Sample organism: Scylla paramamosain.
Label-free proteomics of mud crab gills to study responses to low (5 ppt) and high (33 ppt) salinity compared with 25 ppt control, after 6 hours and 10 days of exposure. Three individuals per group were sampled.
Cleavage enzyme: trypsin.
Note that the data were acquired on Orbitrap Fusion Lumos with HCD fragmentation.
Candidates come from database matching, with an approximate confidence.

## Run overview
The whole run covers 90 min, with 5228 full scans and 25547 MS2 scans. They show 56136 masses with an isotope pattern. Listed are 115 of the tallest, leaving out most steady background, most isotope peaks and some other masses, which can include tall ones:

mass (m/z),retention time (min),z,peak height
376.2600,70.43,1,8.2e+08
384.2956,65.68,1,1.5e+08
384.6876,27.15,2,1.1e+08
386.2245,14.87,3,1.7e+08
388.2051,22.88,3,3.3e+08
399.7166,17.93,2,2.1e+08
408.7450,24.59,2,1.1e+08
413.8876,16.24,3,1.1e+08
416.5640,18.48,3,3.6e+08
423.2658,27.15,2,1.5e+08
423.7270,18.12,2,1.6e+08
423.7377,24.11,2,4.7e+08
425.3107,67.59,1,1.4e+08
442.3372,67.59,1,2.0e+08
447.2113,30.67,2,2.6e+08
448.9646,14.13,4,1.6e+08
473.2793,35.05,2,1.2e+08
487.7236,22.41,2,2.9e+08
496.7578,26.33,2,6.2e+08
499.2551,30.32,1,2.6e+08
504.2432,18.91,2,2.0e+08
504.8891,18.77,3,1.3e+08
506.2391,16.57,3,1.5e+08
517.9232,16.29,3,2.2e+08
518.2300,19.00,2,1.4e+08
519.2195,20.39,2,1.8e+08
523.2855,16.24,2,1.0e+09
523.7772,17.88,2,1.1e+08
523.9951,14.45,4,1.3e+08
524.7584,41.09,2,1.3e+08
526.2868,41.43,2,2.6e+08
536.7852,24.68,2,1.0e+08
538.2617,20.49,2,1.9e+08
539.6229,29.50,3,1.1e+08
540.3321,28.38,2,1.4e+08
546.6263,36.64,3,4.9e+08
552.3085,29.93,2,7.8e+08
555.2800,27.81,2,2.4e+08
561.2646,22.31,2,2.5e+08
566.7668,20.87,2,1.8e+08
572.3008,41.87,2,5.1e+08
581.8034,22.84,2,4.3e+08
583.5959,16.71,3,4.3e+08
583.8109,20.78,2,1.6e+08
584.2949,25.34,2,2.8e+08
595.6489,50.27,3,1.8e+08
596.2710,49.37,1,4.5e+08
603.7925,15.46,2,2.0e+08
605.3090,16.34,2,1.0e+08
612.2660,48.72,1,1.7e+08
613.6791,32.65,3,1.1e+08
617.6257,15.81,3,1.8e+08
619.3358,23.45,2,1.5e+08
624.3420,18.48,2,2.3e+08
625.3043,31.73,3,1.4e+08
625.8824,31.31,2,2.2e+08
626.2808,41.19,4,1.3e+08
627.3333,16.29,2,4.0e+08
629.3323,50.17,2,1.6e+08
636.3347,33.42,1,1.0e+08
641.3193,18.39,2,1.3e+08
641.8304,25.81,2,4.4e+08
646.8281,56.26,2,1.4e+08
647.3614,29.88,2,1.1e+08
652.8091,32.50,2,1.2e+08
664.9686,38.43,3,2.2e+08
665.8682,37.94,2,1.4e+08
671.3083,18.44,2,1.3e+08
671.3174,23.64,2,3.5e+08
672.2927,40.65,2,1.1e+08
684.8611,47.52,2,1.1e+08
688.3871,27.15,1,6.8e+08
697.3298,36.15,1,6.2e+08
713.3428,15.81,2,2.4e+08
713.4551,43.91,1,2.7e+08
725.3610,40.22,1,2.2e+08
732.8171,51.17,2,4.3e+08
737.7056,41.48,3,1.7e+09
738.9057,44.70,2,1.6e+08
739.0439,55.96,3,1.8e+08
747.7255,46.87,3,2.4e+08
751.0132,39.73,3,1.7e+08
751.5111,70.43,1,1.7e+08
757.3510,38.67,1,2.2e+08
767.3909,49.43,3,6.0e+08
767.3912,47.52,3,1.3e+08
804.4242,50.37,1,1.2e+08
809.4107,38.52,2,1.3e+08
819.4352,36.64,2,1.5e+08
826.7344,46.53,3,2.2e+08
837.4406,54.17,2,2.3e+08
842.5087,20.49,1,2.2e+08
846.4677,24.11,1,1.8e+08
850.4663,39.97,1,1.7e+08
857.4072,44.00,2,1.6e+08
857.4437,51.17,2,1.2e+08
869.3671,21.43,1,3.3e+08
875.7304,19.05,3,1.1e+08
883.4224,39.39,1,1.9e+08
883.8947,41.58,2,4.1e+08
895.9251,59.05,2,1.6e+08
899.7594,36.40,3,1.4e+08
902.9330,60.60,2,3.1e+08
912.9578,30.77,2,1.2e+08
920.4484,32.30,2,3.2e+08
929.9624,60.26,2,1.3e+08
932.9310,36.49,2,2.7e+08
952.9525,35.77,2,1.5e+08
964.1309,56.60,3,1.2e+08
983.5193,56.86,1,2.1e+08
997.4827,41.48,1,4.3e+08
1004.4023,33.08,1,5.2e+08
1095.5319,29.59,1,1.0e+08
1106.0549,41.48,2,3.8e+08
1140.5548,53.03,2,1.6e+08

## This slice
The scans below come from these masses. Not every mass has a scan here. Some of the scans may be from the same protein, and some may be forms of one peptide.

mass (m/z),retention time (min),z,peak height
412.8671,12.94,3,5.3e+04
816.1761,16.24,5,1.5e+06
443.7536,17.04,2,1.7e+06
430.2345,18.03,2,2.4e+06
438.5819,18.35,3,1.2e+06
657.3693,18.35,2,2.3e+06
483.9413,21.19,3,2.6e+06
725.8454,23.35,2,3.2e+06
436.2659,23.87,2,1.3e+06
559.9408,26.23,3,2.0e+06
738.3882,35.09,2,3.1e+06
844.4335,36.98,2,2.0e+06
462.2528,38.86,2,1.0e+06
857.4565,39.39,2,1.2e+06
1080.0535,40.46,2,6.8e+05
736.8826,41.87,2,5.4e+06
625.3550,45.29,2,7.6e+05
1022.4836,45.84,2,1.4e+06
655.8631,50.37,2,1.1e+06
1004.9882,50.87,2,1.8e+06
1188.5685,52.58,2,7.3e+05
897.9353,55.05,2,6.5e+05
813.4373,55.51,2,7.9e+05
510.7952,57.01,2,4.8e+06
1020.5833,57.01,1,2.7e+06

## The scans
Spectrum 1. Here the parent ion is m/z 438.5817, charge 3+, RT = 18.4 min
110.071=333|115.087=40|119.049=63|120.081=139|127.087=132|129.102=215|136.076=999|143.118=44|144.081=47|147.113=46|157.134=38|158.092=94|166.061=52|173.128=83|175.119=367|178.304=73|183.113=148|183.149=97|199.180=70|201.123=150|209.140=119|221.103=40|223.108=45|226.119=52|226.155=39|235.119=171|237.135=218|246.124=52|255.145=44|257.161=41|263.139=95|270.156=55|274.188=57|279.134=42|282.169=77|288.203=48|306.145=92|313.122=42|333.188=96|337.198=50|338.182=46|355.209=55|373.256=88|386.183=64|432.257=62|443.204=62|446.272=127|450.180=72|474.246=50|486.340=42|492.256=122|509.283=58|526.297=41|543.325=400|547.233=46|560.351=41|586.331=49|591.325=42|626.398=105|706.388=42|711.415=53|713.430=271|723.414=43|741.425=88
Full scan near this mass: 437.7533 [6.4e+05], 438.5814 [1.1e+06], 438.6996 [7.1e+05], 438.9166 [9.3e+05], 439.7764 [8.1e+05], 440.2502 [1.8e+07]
First choice: HVTK(carb)VYPLGTR (strong, 90%)
From: Phosphoinositide phospholipase C (O3P69_019311, A0AAW0SVM2)
Ion assignments: y1 = 175.119, y3 = 333.188, y4 = 446.272, y5 = 543.325, y6 = 706.388, b2 = 237.135, b3 = 338.182, b4 = 509.283, b4++ = 255.145, y1-NH3 = 158.092, y5-NH3 = 526.297, b4-NH3 = 492.256, b5-NH3 = 591.325, a2 = 209.140, VT-CO internal = 173.128, VT-H2O internal = 183.113, VT internal = 201.123, VY internal = 263.139, imm(H) = 110.071, imm(Y) = 136.076

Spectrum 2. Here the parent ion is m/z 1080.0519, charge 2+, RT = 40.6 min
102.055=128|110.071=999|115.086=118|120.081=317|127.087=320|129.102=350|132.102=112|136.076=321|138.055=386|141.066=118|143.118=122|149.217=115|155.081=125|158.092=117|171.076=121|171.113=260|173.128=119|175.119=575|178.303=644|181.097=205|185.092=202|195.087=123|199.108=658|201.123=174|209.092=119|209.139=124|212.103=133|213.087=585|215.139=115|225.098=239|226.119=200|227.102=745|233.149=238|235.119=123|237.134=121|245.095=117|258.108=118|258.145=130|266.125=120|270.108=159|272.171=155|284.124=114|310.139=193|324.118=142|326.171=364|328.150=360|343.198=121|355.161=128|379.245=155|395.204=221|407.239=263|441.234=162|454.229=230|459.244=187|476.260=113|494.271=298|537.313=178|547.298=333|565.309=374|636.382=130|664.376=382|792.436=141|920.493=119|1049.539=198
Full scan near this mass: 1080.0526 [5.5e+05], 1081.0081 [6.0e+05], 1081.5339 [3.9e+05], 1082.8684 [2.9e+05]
First choice: GIVHSAVQQEPTPDLQPETL (very strong, 99%)
From: BRO1 domain-containing protein (O3P69_010403, A0AAW0TT00)
Ion assignments: y1 = 132.102, y2 = 233.149, y4 = 459.244, b2 = 171.113, b4 = 407.239, b5 = 494.271, b6 = 565.309, b7 = 664.376, b8 = 792.436, b9 = 920.493, b10 = 1049.539, y2-H2O = 215.139, y4-H2O = 441.234, b5-H2O = 476.260, b6-H2O = 547.298, a2 = 143.118, a4 = 379.245, a6 = 537.313, a7 = 636.382, SAV internal = 258.145, EPT-H2O internal = 310.139, PDL internal = 326.171, EPT internal = 328.150, QEP internal = 355.161, VHSA internal = 395.204, PDLQ internal = 454.229, imm(E) = 102.055, imm(H) = 110.071

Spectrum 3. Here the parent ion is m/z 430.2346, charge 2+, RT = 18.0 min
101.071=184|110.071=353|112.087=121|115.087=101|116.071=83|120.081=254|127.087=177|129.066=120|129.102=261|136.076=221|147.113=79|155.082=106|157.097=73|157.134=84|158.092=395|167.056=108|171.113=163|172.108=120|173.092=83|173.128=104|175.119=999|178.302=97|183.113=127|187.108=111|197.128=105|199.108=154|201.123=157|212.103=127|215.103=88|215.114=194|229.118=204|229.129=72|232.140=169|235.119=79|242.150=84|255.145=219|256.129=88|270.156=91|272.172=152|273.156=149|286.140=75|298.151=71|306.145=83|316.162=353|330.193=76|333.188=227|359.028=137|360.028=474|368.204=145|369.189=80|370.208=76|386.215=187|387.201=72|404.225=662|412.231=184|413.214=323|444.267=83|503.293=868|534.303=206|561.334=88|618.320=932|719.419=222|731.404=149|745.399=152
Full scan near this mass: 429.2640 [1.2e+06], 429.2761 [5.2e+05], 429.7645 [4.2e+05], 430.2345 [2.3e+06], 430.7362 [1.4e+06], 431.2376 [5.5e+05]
First choice: GALDVATGR (very strong, 99%)
From: Xaa-Pro dipeptidase (O3P69_010800, A0AAW0TG08)
Ion assignments: y1 = 175.119, y2 = 232.140, y3 = 333.188, y4 = 404.225, y5 = 503.293, y6 = 618.320, y7 = 731.404, b2 = 129.066, b3 = 242.150, y1-NH3 = 158.092, y2-NH3 = 215.114, y3-NH3 = 316.162, y4-H2O = 386.215, y4-NH3 = 387.201, a2 = 101.071, AT-H2O internal = 155.082, VA internal = 171.113, AT internal = 173.092, DV-CO internal = 187.108, LD-CO internal = 201.123, DV internal = 215.103, LD internal = 229.118, DVA internal = 286.140, imm(R-NH3) = 112.087

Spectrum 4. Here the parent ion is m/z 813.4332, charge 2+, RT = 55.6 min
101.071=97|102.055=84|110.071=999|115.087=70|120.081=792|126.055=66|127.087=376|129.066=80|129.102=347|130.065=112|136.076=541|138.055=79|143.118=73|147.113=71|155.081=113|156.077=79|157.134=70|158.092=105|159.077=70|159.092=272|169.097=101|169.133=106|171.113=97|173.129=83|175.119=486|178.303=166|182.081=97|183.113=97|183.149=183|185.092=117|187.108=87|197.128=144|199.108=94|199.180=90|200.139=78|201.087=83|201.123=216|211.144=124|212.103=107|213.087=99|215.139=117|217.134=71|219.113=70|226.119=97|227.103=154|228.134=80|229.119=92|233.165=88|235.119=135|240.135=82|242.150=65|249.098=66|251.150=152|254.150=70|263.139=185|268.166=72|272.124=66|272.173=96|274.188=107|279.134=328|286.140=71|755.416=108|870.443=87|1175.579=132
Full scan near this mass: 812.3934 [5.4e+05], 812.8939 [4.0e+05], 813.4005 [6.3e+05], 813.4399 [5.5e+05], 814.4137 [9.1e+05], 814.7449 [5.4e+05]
First choice: (pyro)-QIILGTFDQTIHTR (very weak, 25%) or TVPFRSPWRWHR isolated at M+1 (very weak, 5%)
From: Peptidase M3A/M3B catalytic domain-containing protein (O3P69_000679, A0AAW0UUQ1), if the peptide is right
Ion assignments for the leading candidate: y1 = 175.119, y6 = 755.416, y7 = 870.443, y10 = 1175.579, y1-NH3 = 158.092, a2 = 197.128, imm(Q) = 101.071, imm(H) = 110.071, imm(F) = 120.081

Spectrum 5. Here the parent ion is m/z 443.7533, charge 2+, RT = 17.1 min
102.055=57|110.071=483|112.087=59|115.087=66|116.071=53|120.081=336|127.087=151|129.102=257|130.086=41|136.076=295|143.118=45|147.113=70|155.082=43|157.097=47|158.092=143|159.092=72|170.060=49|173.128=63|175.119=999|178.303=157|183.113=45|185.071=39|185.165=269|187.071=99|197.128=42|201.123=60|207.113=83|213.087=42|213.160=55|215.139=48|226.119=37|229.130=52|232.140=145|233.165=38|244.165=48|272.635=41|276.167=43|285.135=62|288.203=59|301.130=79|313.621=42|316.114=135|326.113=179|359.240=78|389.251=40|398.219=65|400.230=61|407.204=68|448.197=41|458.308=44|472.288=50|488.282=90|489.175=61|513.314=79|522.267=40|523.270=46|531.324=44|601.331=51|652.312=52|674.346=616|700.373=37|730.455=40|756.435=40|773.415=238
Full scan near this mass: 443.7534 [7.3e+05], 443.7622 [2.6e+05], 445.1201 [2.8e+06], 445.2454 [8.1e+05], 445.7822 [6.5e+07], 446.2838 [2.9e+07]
First choice: IVGEEIAR (moderate, 75%)
From: BRO1 domain-containing protein (O3P69_010403, A0AAW0TT00), if the peptide is right
Ion assignments: y1 = 175.119, y3 = 359.240, y4 = 488.282, y6 = 674.346, y7 = 773.415, b2 = 213.160, y1-NH3 = 158.092, y2-NH3 = 229.130, a2 = 185.165, GEE internal = 316.114, imm(E) = 102.055, imm(R-NH3) = 112.087

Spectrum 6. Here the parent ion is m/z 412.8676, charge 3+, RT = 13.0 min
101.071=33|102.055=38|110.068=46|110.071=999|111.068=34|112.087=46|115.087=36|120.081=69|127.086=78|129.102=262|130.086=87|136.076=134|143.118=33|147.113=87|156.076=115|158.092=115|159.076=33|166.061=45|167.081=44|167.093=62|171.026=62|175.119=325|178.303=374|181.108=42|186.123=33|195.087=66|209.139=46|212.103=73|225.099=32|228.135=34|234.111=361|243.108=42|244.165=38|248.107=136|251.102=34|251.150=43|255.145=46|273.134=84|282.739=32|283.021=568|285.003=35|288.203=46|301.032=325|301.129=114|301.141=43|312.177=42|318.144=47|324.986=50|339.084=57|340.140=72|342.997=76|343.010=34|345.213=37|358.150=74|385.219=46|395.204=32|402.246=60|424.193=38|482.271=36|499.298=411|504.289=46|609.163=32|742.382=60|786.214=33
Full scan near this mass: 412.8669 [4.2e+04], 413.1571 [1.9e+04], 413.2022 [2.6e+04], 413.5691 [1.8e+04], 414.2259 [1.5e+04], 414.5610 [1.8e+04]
First choice: HYGHAGDPNLR (very strong, 99%)
From: Xaa-Pro dipeptidase (O3P69_010800, A0AAW0TG08)
Ion assignments: y1 = 175.119, y2 = 288.203, y3 = 402.246, y4 = 499.298, y7 = 742.382, b2 = 301.129, b3 = 358.150, b4++ = 248.107, y1-NH3 = 158.092, y3-NH3 = 385.219, y4-NH3 = 482.271, b3-H2O = 340.140, a2 = 273.134, GH-CO internal = 167.093, GH internal = 195.087, PN internal = 212.103, NL internal = 228.135, imm(H) = 110.071, imm(R-NH3) = 112.087, imm(Y) = 136.076

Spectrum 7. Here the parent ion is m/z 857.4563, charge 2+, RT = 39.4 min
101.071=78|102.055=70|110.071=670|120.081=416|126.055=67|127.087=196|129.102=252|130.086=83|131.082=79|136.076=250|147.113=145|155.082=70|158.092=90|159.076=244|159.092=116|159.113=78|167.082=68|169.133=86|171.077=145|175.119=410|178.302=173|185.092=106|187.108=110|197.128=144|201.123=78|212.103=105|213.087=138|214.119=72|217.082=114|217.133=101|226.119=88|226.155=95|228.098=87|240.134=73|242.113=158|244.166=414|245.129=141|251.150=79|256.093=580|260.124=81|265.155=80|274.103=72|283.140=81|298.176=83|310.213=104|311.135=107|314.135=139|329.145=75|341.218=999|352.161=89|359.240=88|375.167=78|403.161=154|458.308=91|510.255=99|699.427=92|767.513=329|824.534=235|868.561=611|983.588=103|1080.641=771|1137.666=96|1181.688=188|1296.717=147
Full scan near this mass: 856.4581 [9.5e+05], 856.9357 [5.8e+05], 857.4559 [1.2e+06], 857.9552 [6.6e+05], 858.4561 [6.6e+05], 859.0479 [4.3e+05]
First choice: TGTSADTPDTPVIVAIR (very strong, 99%)
From: Delta-aminolevulinic acid dehydratase (O3P69_009014, A0AAW0TQU1)
Ion assignments: y1 = 175.119, y3 = 359.240, y4 = 458.308, y7 = 767.513, y8 = 868.561, y9 = 983.588, y10 = 1080.641, y11 = 1181.688, y12 = 1296.717, b2 = 159.076, b3 = 260.124, y1-NH3 = 158.092, b3-H2O = 242.113, b4-H2O = 329.145, a2 = 131.082, SAD-H2O internal = 256.093, SAD internal = 274.103, TPV internal = 298.176, PVI internal = 310.213, DTP internal = 314.135, PDTPV internal = 510.255

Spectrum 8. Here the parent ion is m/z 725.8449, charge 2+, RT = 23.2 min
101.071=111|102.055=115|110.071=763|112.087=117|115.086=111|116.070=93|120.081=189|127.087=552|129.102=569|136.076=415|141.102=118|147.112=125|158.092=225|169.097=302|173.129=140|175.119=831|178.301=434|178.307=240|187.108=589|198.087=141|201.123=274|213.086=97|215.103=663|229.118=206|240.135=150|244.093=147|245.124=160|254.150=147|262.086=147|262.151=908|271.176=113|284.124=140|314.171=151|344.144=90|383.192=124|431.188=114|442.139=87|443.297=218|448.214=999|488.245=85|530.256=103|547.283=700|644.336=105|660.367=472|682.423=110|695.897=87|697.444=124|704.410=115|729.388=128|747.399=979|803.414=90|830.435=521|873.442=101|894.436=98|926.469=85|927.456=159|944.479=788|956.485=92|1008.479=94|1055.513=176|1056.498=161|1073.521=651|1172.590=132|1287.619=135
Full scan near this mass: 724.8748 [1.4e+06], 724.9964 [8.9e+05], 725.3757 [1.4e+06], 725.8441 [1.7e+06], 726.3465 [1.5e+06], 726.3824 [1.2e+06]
First choice: VDVENM(ox)SLVGESR (very strong, 99%)
From: Phosphoinositide phospholipase C (O3P69_019311, A0AAW0SVM2)
Ion assignments: y1 = 175.119, y2 = 262.151, y4 = 448.214, y5 = 547.283, y6 = 660.367, y7 = 747.399, y8 = 894.436, y9 = 1008.479, b2 = 215.103, b3 = 314.171, y1-NH3 = 158.092, y2-NH3 = 245.124, y4-NH3 = 431.188, y5-NH3 = 530.256, y7-H2O = 729.388, y8-CH4SO = 830.435, y9-CH4SO = 944.479, y10-CH4SO = 1073.521, y11-CH4SO = 1172.590, y12-CH4SO = 1287.619, a2 = 187.108, SL-CO internal = 173.129, SL internal = 201.123, VE internal = 229.118, EN internal = 244.093, NM(ox) internal = 262.086, DVE internal = 344.144, imm(E) = 102.055, imm(R-NH3) = 112.087

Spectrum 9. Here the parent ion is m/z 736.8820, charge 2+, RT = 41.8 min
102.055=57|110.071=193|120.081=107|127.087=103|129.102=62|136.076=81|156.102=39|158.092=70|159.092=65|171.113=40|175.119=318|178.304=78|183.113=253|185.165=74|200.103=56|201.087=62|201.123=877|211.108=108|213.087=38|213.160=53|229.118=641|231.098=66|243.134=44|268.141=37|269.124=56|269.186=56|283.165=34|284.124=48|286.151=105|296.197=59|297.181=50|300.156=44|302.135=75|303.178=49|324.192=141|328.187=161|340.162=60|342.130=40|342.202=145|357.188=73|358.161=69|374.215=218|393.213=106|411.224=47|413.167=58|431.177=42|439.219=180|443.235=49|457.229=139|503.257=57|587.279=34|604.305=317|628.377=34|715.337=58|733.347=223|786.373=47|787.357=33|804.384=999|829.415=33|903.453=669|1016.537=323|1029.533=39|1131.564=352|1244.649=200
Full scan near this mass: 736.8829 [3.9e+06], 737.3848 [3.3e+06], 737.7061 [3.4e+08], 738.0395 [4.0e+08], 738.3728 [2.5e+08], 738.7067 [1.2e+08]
First choice: EVLDLVAETEAQR (very strong, 99%)
From: Phosphoinositide phospholipase C (O3P69_019311, A0AAW0SVM2)
Ion assignments: y1 = 175.119, y2 = 303.178, y3 = 374.215, y4 = 503.257, y5 = 604.305, y6 = 733.347, y7 = 804.384, y8 = 903.453, y9 = 1016.537, y10 = 1131.564, y11 = 1244.649, b2 = 229.118, b3 = 342.202, b4 = 457.229, y1-NH3 = 158.092, y2-NH3 = 286.151, y3-NH3 = 357.188, y5-NH3 = 587.279, y6-H2O = 715.337, y7-H2O = 786.373, y7-NH3 = 787.357, b2-H2O = 211.108, b3-H2O = 324.192, b4-H2O = 439.219, a1 = 102.055, a2 = 201.123, VA internal = 171.113, VL-CO internal = 185.165, AQ internal = 200.103, AE internal = 201.087, ET-H2O internal = 213.087, VL internal = 213.160, ET internal = 231.098, AET-H2O internal = 284.124, VAE internal = 300.156, AET internal = 302.135, VLD internal = 328.187, AETE internal = 431.177

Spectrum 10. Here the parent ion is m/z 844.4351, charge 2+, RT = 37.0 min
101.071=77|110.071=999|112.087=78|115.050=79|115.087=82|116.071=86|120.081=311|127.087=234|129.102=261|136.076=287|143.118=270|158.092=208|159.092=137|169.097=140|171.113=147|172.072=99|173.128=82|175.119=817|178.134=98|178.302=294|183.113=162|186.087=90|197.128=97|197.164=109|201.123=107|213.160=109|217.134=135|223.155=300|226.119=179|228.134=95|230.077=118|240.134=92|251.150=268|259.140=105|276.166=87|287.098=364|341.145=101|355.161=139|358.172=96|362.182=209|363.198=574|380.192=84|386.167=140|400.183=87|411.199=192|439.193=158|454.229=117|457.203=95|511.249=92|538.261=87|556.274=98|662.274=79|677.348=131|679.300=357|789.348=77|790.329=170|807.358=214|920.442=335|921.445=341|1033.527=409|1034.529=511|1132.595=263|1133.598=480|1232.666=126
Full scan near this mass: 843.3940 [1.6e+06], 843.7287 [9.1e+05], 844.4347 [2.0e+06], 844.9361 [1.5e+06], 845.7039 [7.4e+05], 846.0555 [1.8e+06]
First choice: GLGGGDVVLLQGGSDSTR (very strong, 99%)
From: Xaa-Pro dipeptidase (O3P69_010800, A0AAW0TG08)
Ion assignments: y1 = 175.119, y2 = 276.166, y3 = 363.198, y7 = 679.300, y8 = 807.358, y9 = 920.442, y10 = 1033.527, y11 = 1132.595, b2 = 171.113, b3 = 228.134, b6 = 457.203, b7 = 556.274, y1-NH3 = 158.092, y2-NH3 = 259.140, y7-NH3 = 662.274, y8-H2O = 789.348, y8-NH3 = 790.329, b6-H2O = 439.193, b7-H2O = 538.261, a2 = 143.118, GGG internal = 172.072, GGD internal = 230.077, GGGD internal = 287.098, imm(Q) = 101.071, imm(R-NH3) = 112.087, y9 M+1 = 921.445, y10 M+1 = 1034.529

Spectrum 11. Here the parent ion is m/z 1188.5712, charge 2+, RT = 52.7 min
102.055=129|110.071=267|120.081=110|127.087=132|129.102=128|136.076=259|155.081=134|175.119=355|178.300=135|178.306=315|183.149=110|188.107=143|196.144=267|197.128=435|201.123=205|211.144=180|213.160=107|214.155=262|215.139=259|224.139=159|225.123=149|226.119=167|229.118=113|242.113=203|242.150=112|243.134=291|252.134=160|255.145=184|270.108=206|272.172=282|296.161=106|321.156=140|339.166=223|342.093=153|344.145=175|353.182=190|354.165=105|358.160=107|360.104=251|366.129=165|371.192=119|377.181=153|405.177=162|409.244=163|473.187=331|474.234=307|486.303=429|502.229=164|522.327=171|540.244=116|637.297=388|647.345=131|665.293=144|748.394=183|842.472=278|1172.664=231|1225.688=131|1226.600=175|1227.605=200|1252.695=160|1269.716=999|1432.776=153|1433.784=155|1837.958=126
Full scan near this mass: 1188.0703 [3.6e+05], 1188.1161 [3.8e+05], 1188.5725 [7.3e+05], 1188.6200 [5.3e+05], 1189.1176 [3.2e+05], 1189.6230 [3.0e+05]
First choice: IEDN(deam)IVITADGM(ox)EDLAGDTIPR isolated at M+1 (weak, 40%)
From: Xaa-Pro dipeptidase (O3P69_010800, A0AAW0TG08), if the peptide is right
Ion assignments: y1 = 175.119, y2 = 272.172, y4 = 486.303, y8 = 842.472, b2 = 243.134, b3 = 358.160, b4 = 473.187, y2-NH3 = 255.145, y12-CH4SO = 1226.600, b2-H2O = 225.123, a2 = 215.139, LAG internal = 242.150, EDN(deam)-H2O internal = 342.093, DN(deam)I internal = 344.145, EDN(deam) internal = 360.104, imm(E) = 102.055, y12-CH4SO M+1 = 1227.605

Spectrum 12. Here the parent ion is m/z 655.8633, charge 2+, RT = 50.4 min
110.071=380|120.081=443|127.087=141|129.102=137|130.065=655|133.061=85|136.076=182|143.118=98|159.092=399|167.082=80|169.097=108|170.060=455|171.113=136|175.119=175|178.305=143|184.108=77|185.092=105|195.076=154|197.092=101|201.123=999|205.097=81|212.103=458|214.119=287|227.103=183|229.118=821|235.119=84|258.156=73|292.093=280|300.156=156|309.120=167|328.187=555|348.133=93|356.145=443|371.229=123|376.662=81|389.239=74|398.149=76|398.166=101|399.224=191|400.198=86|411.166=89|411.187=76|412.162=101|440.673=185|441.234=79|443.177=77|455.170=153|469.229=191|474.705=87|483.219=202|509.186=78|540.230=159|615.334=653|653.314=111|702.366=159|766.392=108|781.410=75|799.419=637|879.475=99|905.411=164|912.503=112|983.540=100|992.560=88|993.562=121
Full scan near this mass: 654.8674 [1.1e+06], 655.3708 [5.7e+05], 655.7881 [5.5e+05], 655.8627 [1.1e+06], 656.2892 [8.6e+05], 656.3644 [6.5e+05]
First choice: DLVALPSPEELK (very strong, 99%)
From: Phosphoinositide phospholipase C (O3P69_019311, A0AAW0SVM2)
Ion assignments: y3 = 389.239, y5 = 615.334, y6 = 702.366, y7 = 799.419, y8 = 912.503, y9 = 983.540, b2 = 229.118, b3 = 328.187, b4 = 399.224, y1-H2O = 129.102, y3-H2O = 371.229, y7-H2O = 781.410, a2 = 201.123, PEE internal = 356.145, PSPE internal = 411.187, SPEE internal = 443.177, PEEL internal = 469.229, PSPEE internal = 540.230, PSPEEL internal = 653.314

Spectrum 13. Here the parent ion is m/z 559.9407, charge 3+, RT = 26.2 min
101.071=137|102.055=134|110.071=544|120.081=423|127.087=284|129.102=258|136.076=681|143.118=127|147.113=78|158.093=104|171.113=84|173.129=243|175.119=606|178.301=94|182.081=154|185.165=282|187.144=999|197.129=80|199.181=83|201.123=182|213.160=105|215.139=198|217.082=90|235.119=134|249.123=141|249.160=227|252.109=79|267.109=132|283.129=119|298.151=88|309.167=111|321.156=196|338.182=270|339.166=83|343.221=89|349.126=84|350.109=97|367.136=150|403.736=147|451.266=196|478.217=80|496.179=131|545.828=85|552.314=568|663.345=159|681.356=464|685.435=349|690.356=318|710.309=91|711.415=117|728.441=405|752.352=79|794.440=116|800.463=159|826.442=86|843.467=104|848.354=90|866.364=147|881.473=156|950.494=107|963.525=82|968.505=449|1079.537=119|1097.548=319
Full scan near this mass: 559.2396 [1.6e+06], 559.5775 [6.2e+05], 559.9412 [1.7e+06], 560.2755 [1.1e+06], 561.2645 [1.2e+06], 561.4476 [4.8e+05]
First choice: TLDNHESSLETLYR (very strong, 99%)
From: BRO1 domain-containing protein (O3P69_010403, A0AAW0TT00)
Ion assignments: y1 = 175.119, y2 = 338.182, y3 = 451.266, y4 = 552.314, y5 = 681.356, y6 = 794.440, y7 = 881.473, y8 = 968.505, y9 = 1097.548, b2 = 215.139, b6 = 710.309, b13++ = 752.352, y1-NH3 = 158.093, y2-NH3 = 321.156, y5-H2O = 663.345, y8-H2O = 950.494, y9-H2O = 1079.537, b2-H2O = 197.129, b8-H2O = 866.364, a2 = 187.144, SL-CO internal = 173.129, SL internal = 201.123, ES internal = 217.082, NH internal = 252.109, HE internal = 267.109, DNH internal = 367.136, DNHE internal = 496.179, imm(E) = 102.055, imm(H) = 110.071, imm(Y) = 136.076

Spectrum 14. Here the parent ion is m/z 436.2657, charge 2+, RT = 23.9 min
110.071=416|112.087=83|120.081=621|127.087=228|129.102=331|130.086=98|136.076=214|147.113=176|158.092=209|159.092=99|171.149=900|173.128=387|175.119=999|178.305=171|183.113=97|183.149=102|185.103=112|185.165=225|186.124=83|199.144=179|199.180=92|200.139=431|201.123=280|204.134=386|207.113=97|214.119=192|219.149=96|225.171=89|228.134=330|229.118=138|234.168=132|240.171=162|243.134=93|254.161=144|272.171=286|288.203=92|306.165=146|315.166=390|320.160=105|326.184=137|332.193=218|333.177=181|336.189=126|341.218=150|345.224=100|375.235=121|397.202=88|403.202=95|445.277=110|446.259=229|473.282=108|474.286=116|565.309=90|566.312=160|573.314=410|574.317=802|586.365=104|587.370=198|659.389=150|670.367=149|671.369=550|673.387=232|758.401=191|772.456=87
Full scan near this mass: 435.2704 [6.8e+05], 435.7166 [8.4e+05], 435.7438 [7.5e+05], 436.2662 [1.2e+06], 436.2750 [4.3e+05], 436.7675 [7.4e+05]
First choice: VVNILEGK (very strong, 99%)
From: Phosphoinositide phospholipase C (O3P69_019311, A0AAW0SVM2)
Ion assignments: y1 = 147.113, y2 = 204.134, y3 = 333.177, y4 = 446.259, y6 = 673.387, y7 = 772.456, b2 = 199.144, y1-H2O = 129.102, y1-NH3 = 130.086, y2-H2O = 186.124, y3-H2O = 315.166, a2 = 171.149

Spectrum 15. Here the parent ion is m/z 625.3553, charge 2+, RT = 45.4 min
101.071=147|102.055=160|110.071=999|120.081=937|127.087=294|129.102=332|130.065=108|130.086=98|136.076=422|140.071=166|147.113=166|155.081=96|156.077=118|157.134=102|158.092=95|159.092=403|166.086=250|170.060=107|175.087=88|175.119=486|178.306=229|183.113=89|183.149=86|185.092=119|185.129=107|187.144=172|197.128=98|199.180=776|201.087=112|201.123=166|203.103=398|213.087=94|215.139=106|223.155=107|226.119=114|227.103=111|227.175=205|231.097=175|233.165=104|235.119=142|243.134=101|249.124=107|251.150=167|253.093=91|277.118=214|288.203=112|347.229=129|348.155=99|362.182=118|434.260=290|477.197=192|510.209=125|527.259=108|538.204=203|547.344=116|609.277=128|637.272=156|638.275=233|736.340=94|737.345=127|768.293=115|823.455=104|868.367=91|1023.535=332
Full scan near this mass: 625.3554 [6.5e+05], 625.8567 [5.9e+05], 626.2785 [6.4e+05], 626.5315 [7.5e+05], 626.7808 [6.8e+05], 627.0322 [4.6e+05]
First choice: IIAEFEISSLK (very strong, 99%)
From: Phosphoinositide phospholipase C (O3P69_019311, A0AAW0SVM2)
Ion assignments: y1 = 147.113, y3 = 347.229, y4 = 434.260, y5 = 547.344, y7 = 823.455, y9 = 1023.535, b2 = 227.175, y1-H2O = 129.102, y1-NH3 = 130.086, a2 = 199.180, AEF internal = 348.155, AEFE internal = 477.197, imm(E) = 102.055, imm(F) = 120.081

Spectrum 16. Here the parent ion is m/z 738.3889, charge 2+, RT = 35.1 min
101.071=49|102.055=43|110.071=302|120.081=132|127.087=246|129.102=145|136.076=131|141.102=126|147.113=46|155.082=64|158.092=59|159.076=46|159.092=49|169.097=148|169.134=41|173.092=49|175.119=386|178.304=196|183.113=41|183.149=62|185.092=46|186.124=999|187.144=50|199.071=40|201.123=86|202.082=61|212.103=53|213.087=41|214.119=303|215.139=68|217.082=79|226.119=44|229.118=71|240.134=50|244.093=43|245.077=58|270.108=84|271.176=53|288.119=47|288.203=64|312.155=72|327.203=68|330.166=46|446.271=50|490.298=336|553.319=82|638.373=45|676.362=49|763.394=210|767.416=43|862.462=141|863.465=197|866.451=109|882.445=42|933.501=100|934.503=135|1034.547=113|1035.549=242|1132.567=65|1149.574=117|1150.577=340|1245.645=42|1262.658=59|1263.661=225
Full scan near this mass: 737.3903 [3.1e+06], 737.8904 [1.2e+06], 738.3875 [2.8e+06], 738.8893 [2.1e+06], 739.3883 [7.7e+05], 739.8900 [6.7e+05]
First choice: NVIDTAVSADTTIR (very strong, 99%)
From: BRO1 domain-containing protein (O3P69_010403, A0AAW0TT00)
Ion assignments: y1 = 175.119, y2 = 288.203, y4 = 490.298, y6 = 676.362, y7 = 763.394, y8 = 862.462, y9 = 933.501, y10 = 1034.547, y11 = 1149.574, y12 = 1262.658, b2 = 214.119, b3 = 327.203, y1-NH3 = 158.092, y2-NH3 = 271.176, a2 = 186.124, TA-H2O internal = 155.082, SA internal = 159.076, TA internal = 173.092, TI-CO internal = 187.144, DT-H2O internal = 199.071, ID-CO internal = 201.123, TI internal = 215.139, DT internal = 217.082, ID internal = 229.118, DTA-H2O internal = 270.108, DTA internal = 288.119, IDT-H2O internal = 312.155, IDT internal = 330.166

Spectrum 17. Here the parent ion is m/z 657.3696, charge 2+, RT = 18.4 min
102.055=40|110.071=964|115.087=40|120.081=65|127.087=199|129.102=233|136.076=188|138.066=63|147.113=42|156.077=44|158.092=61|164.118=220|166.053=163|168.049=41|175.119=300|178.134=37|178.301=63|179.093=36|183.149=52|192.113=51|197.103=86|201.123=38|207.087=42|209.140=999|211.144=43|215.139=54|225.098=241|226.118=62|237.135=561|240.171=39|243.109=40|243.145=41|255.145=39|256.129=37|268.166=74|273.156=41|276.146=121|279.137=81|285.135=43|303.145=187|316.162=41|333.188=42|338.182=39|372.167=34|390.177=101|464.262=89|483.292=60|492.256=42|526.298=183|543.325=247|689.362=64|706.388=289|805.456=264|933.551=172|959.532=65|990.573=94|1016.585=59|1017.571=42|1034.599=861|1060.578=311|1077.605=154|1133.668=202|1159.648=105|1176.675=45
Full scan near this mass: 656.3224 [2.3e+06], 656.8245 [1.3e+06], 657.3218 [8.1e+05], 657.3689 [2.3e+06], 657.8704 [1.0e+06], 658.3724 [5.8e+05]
Same neutral mass as scan 1, in a different charge state and at about the same time. Recurring here: that scan's b2, b3, y1, y3, y5 and y6.
First choice: HVTK(carb)VYPLGTR (strong, 90%)
From: Phosphoinositide phospholipase C (O3P69_019311, A0AAW0SVM2)
Ion assignments: y1 = 175.119, y3 = 333.188, y5 = 543.325, y6 = 706.388, y7 = 805.456, y9 = 1077.605, y10 = 1176.675, b2 = 237.135, b3 = 338.182, y1-NH3 = 158.092, y3-NH3 = 316.162, y5-NH3 = 526.298, y6-NH3 = 689.362, y8-NH3 = 959.532, y9-NH3 = 1060.578, y10-NH3 = 1159.648, b4-NH3 = 492.256, a2 = 209.140, PL-CO internal = 183.149, VT internal = 201.123, PL internal = 211.144, TK(carb)-H2O internal = 255.145, PLG internal = 268.166, TK(carb) internal = 273.156, imm(H) = 110.071, imm(Y) = 136.076

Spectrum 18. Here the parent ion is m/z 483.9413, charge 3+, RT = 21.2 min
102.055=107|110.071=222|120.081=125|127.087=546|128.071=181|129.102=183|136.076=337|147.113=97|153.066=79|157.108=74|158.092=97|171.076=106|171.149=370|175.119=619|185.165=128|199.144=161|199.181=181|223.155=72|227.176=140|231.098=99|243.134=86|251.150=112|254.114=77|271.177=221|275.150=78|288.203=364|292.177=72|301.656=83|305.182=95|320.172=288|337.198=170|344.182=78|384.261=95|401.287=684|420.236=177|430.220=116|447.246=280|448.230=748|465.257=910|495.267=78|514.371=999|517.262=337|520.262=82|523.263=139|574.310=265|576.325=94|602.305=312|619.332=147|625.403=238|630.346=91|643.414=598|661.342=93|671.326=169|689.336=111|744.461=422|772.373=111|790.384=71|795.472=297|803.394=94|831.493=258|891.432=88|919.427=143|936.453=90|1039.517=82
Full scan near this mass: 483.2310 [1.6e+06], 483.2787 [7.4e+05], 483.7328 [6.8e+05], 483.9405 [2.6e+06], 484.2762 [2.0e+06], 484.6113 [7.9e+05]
First choice: VVVLSGQHLPDSAK (very strong, 99%)
From: Phosphoinositide phospholipase C (O3P69_019311, A0AAW0SVM2)
Ion assignments: y1 = 147.113, y3 = 305.182, y5 = 517.262, y6 = 630.346, y8++ = 448.230, y10 = 1039.517, y10++ = 520.262, b2 = 199.144, y1-H2O = 129.102, a2 = 171.149, imm(H) = 110.071

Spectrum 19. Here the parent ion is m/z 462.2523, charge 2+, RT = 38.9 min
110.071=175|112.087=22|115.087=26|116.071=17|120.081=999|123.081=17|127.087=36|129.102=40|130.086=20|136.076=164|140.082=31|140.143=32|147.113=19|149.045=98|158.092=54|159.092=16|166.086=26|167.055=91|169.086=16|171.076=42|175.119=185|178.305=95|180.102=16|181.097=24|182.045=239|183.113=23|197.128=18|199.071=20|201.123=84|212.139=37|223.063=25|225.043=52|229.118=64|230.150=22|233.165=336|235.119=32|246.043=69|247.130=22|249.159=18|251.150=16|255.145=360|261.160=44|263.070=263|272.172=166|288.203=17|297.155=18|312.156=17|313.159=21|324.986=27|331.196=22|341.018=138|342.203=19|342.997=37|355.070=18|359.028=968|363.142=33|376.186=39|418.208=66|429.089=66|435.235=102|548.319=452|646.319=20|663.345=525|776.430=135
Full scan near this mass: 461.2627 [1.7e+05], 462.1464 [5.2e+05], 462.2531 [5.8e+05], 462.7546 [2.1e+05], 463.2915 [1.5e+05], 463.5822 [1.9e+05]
First choice: FLDLYPR (very strong, 99%)
From: Peptidase M3A/M3B catalytic domain-containing protein (O3P69_000679, A0AAW0UUQ1)
Ion assignments: y1 = 175.119, y2 = 272.172, y3 = 435.235, y4 = 548.319, y5 = 663.345, y6 = 776.430, b2 = 261.160, b3 = 376.186, y1-NH3 = 158.092, y2-NH3 = 255.145, y3-NH3 = 418.208, y5-NH3 = 646.319, a2 = 233.165, LD-CO internal = 201.123, LD internal = 229.118, LDL internal = 342.203, imm(R-NH3) = 112.087, imm(F) = 120.081, imm(Y) = 136.076

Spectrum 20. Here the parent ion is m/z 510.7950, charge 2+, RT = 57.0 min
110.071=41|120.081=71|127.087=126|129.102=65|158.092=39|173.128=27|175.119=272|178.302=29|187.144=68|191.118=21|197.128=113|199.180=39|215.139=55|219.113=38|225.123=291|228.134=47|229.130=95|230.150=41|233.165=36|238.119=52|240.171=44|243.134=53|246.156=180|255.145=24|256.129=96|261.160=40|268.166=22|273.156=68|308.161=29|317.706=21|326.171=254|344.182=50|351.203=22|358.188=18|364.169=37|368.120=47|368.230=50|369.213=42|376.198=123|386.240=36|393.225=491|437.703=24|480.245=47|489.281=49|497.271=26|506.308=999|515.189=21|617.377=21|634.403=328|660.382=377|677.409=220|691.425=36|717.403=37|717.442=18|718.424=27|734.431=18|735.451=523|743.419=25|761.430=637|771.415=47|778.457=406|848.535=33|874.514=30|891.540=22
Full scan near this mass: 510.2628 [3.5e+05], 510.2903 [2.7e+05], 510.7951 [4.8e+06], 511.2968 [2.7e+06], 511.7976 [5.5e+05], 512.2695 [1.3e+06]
First choice: ELSIKFQR (very strong, 98%)
From: Peptidase M3A/M3B catalytic domain-containing protein (O3P69_000679, A0AAW0UUQ1)
Ion assignments: y1 = 175.119, y5 = 691.425, y6 = 778.457, y7 = 891.540, b2 = 243.134, y1-NH3 = 158.092, y6-NH3 = 761.430, y7-NH3 = 874.514, b2-H2O = 225.123, a2 = 215.139, imm(F) = 120.081

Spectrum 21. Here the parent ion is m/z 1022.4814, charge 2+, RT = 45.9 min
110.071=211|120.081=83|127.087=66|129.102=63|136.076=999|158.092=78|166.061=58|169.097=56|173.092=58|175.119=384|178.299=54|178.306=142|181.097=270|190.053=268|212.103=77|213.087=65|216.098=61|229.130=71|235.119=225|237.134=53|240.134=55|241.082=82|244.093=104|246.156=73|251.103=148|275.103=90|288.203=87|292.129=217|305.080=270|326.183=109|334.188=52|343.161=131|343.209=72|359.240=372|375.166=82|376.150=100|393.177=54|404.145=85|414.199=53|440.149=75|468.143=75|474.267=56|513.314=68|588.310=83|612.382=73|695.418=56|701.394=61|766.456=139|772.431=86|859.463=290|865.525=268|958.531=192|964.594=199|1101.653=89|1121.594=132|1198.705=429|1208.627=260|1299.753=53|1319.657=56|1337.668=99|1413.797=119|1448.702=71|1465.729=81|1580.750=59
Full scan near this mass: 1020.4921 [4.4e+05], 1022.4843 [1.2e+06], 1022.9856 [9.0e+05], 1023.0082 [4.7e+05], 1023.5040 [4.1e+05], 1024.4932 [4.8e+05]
First choice: YQTADQESYVSAINDLAR (very strong, 99%)
From: BRO1 domain-containing protein (O3P69_010403, A0AAW0TT00)
Ion assignments: y1 = 175.119, y2 = 246.156, y3 = 359.240, y4 = 474.267, y5 = 588.310, y6 = 701.394, y7 = 772.431, y8 = 859.463, y9 = 958.531, y10 = 1121.594, y11 = 1208.627, y12 = 1337.668, y13 = 1465.729, y14 = 1580.750, b2 = 292.129, b3 = 393.177, y1-NH3 = 158.092, y2-NH3 = 229.130, y12-H2O = 1319.657, y13-NH3 = 1448.702, b2-NH3 = 275.103, b3-H2O = 375.166, b3-NH3 = 376.150, TA internal = 173.092, DQ-CO internal = 216.098, DQ internal = 244.093, SY internal = 251.103, IND internal = 343.161, AIND internal = 414.199, imm(Y) = 136.076

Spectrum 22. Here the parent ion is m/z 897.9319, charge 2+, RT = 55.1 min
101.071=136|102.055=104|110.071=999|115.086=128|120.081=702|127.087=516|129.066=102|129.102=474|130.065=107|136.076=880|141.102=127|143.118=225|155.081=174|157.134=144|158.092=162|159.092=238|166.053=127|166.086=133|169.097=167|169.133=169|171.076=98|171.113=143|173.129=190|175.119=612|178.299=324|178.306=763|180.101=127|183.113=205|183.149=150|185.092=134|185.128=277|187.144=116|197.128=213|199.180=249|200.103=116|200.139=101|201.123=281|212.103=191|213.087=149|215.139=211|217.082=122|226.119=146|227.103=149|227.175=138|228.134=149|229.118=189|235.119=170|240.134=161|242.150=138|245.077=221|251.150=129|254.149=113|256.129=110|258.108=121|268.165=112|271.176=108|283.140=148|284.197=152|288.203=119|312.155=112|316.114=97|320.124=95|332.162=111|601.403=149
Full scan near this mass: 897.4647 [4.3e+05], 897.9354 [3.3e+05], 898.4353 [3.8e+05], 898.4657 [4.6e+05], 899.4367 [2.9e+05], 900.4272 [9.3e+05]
First choice: none found

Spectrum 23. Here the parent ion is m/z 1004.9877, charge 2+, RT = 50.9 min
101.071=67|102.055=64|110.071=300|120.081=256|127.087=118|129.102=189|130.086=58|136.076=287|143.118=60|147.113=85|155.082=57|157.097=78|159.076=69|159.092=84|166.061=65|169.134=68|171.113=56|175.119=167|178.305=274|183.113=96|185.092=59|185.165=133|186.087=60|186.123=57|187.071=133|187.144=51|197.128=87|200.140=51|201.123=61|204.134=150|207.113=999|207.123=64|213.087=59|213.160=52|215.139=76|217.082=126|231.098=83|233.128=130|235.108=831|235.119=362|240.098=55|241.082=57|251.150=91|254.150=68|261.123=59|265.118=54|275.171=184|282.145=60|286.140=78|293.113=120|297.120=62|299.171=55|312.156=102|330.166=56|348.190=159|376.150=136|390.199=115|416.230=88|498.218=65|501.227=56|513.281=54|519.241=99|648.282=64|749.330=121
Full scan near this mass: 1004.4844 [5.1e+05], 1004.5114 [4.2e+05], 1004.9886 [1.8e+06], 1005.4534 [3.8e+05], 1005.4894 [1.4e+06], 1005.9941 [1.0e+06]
First choice: SFLVGEQGLDTLTEEDAGK (very strong, 99%)
From: Phosphoinositide phospholipase C (O3P69_019311, A0AAW0SVM2)
Ion assignments: y1 = 147.113, y2 = 204.134, y3 = 275.171, y4 = 390.199, y5 = 519.241, y6 = 648.282, y7 = 749.330, b2 = 235.108, b3 = 348.190, y1-H2O = 129.102, y1-NH3 = 130.086, y2-H2O = 186.123, y5-H2O = 501.227, a2 = 207.113, VGE internal = 286.140, QGL internal = 299.171, LDT-H2O internal = 312.156, LDT internal = 330.166, imm(Q) = 101.071, imm(E) = 102.055, imm(F) = 120.081

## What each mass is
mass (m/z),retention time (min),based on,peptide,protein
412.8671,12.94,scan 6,HYGHAGDPNLR,Xaa-Pro dipeptidase (A0AAW0TG08)
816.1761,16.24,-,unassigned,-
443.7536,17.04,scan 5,IVGEEIAR (uncertain),"BRO1 domain-containing protein (A0AAW0TT00), if the peptide is right"
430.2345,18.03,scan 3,GALDVATGR,Xaa-Pro dipeptidase (A0AAW0TG08)
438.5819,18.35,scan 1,HVTK(carb)VYPLGTR,Phosphoinositide phospholipase C (A0AAW0SVM2)
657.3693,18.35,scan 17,HVTK(carb)VYPLGTR,Phosphoinositide phospholipase C (A0AAW0SVM2)
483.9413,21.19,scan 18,VVVLSGQHLPDSAK,Phosphoinositide phospholipase C (A0AAW0SVM2)
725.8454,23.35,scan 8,VDVENM(ox)SLVGESR,Phosphoinositide phospholipase C (A0AAW0SVM2)
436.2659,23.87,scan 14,VVNILEGK,Phosphoinositide phospholipase C (A0AAW0SVM2)
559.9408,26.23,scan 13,TLDNHESSLETLYR,BRO1 domain-containing protein (A0AAW0TT00)
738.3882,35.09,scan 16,NVIDTAVSADTTIR,BRO1 domain-containing protein (A0AAW0TT00)
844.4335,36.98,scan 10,GLGGGDVVLLQGGSDSTR,Xaa-Pro dipeptidase (A0AAW0TG08)
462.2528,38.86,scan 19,FLDLYPR,Peptidase M3A/M3B catalytic domain-containing protein (A0AAW0UUQ1)
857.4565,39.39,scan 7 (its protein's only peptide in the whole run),TGTSADTPDTPVIVAIR,Delta-aminolevulinic acid dehydratase (A0AAW0TQU1) (rests on one peptide)
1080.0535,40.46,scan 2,GIVHSAVQQEPTPDLQPETL,BRO1 domain-containing protein (A0AAW0TT00)
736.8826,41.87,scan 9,EVLDLVAETEAQR,Phosphoinositide phospholipase C (A0AAW0SVM2)
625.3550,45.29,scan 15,IIAEFEISSLK,Phosphoinositide phospholipase C (A0AAW0SVM2)
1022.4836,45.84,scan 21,YQTADQESYVSAINDLAR,BRO1 domain-containing protein (A0AAW0TT00)
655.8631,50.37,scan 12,DLVALPSPEELK,Phosphoinositide phospholipase C (A0AAW0SVM2)
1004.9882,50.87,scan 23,SFLVGEQGLDTLTEEDAGK,Phosphoinositide phospholipase C (A0AAW0SVM2)
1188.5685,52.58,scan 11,IEDN(deam)IVITADGM(ox)EDLAGDTIPR isolated at M+1 (only a guess),"Xaa-Pro dipeptidase (A0AAW0TG08), if the peptide is right"
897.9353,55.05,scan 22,unassigned,-
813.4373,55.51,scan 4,(pyro)-QIILGTFDQTIHTR (only a guess),"Peptidase M3A/M3B catalytic domain-containing protein (A0AAW0UUQ1), if the peptide is right"
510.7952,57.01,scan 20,ELSIKFQR,Peptidase M3A/M3B catalytic domain-containing protein (A0AAW0UUQ1)
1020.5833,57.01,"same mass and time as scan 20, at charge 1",ELSIKFQR,Peptidase M3A/M3B catalytic domain-containing protein (A0AAW0UUQ1)

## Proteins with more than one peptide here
- Scans 1, 8, 9, 12, 14, 15, 17, 18 and 23: 8 peptides of Phosphoinositide phospholipase C (O3P69_019311, A0AAW0SVM2). These scans cover residues 71-83, 179-191, 314-343, 501-512, 594-601, 644-654 and 726-739 of its 849 residues.
- Scans 2, 13, 16 and 21: 4 peptides of BRO1 domain-containing protein (O3P69_010403, A0AAW0TT00). These scans cover residues 32-49, 58-71, 164-183 and 499-512 of its 861 residues. Scan 5 may belong here too.
- Scans 3, 6 and 10: 3 peptides of Xaa-Pro dipeptidase (O3P69_010800, A0AAW0TG08). These scans cover residues 49-66, 94-102 and 267-277 of its 515 residues. Scan 11 may belong here too.
- Scans 19 and 20: 2 peptides of Peptidase M3A/M3B catalytic domain-containing protein (O3P69_000679, A0AAW0UUQ1). These scans cover residues 205-212 and 444-450 of its 711 residues. Scan 4 may belong here too.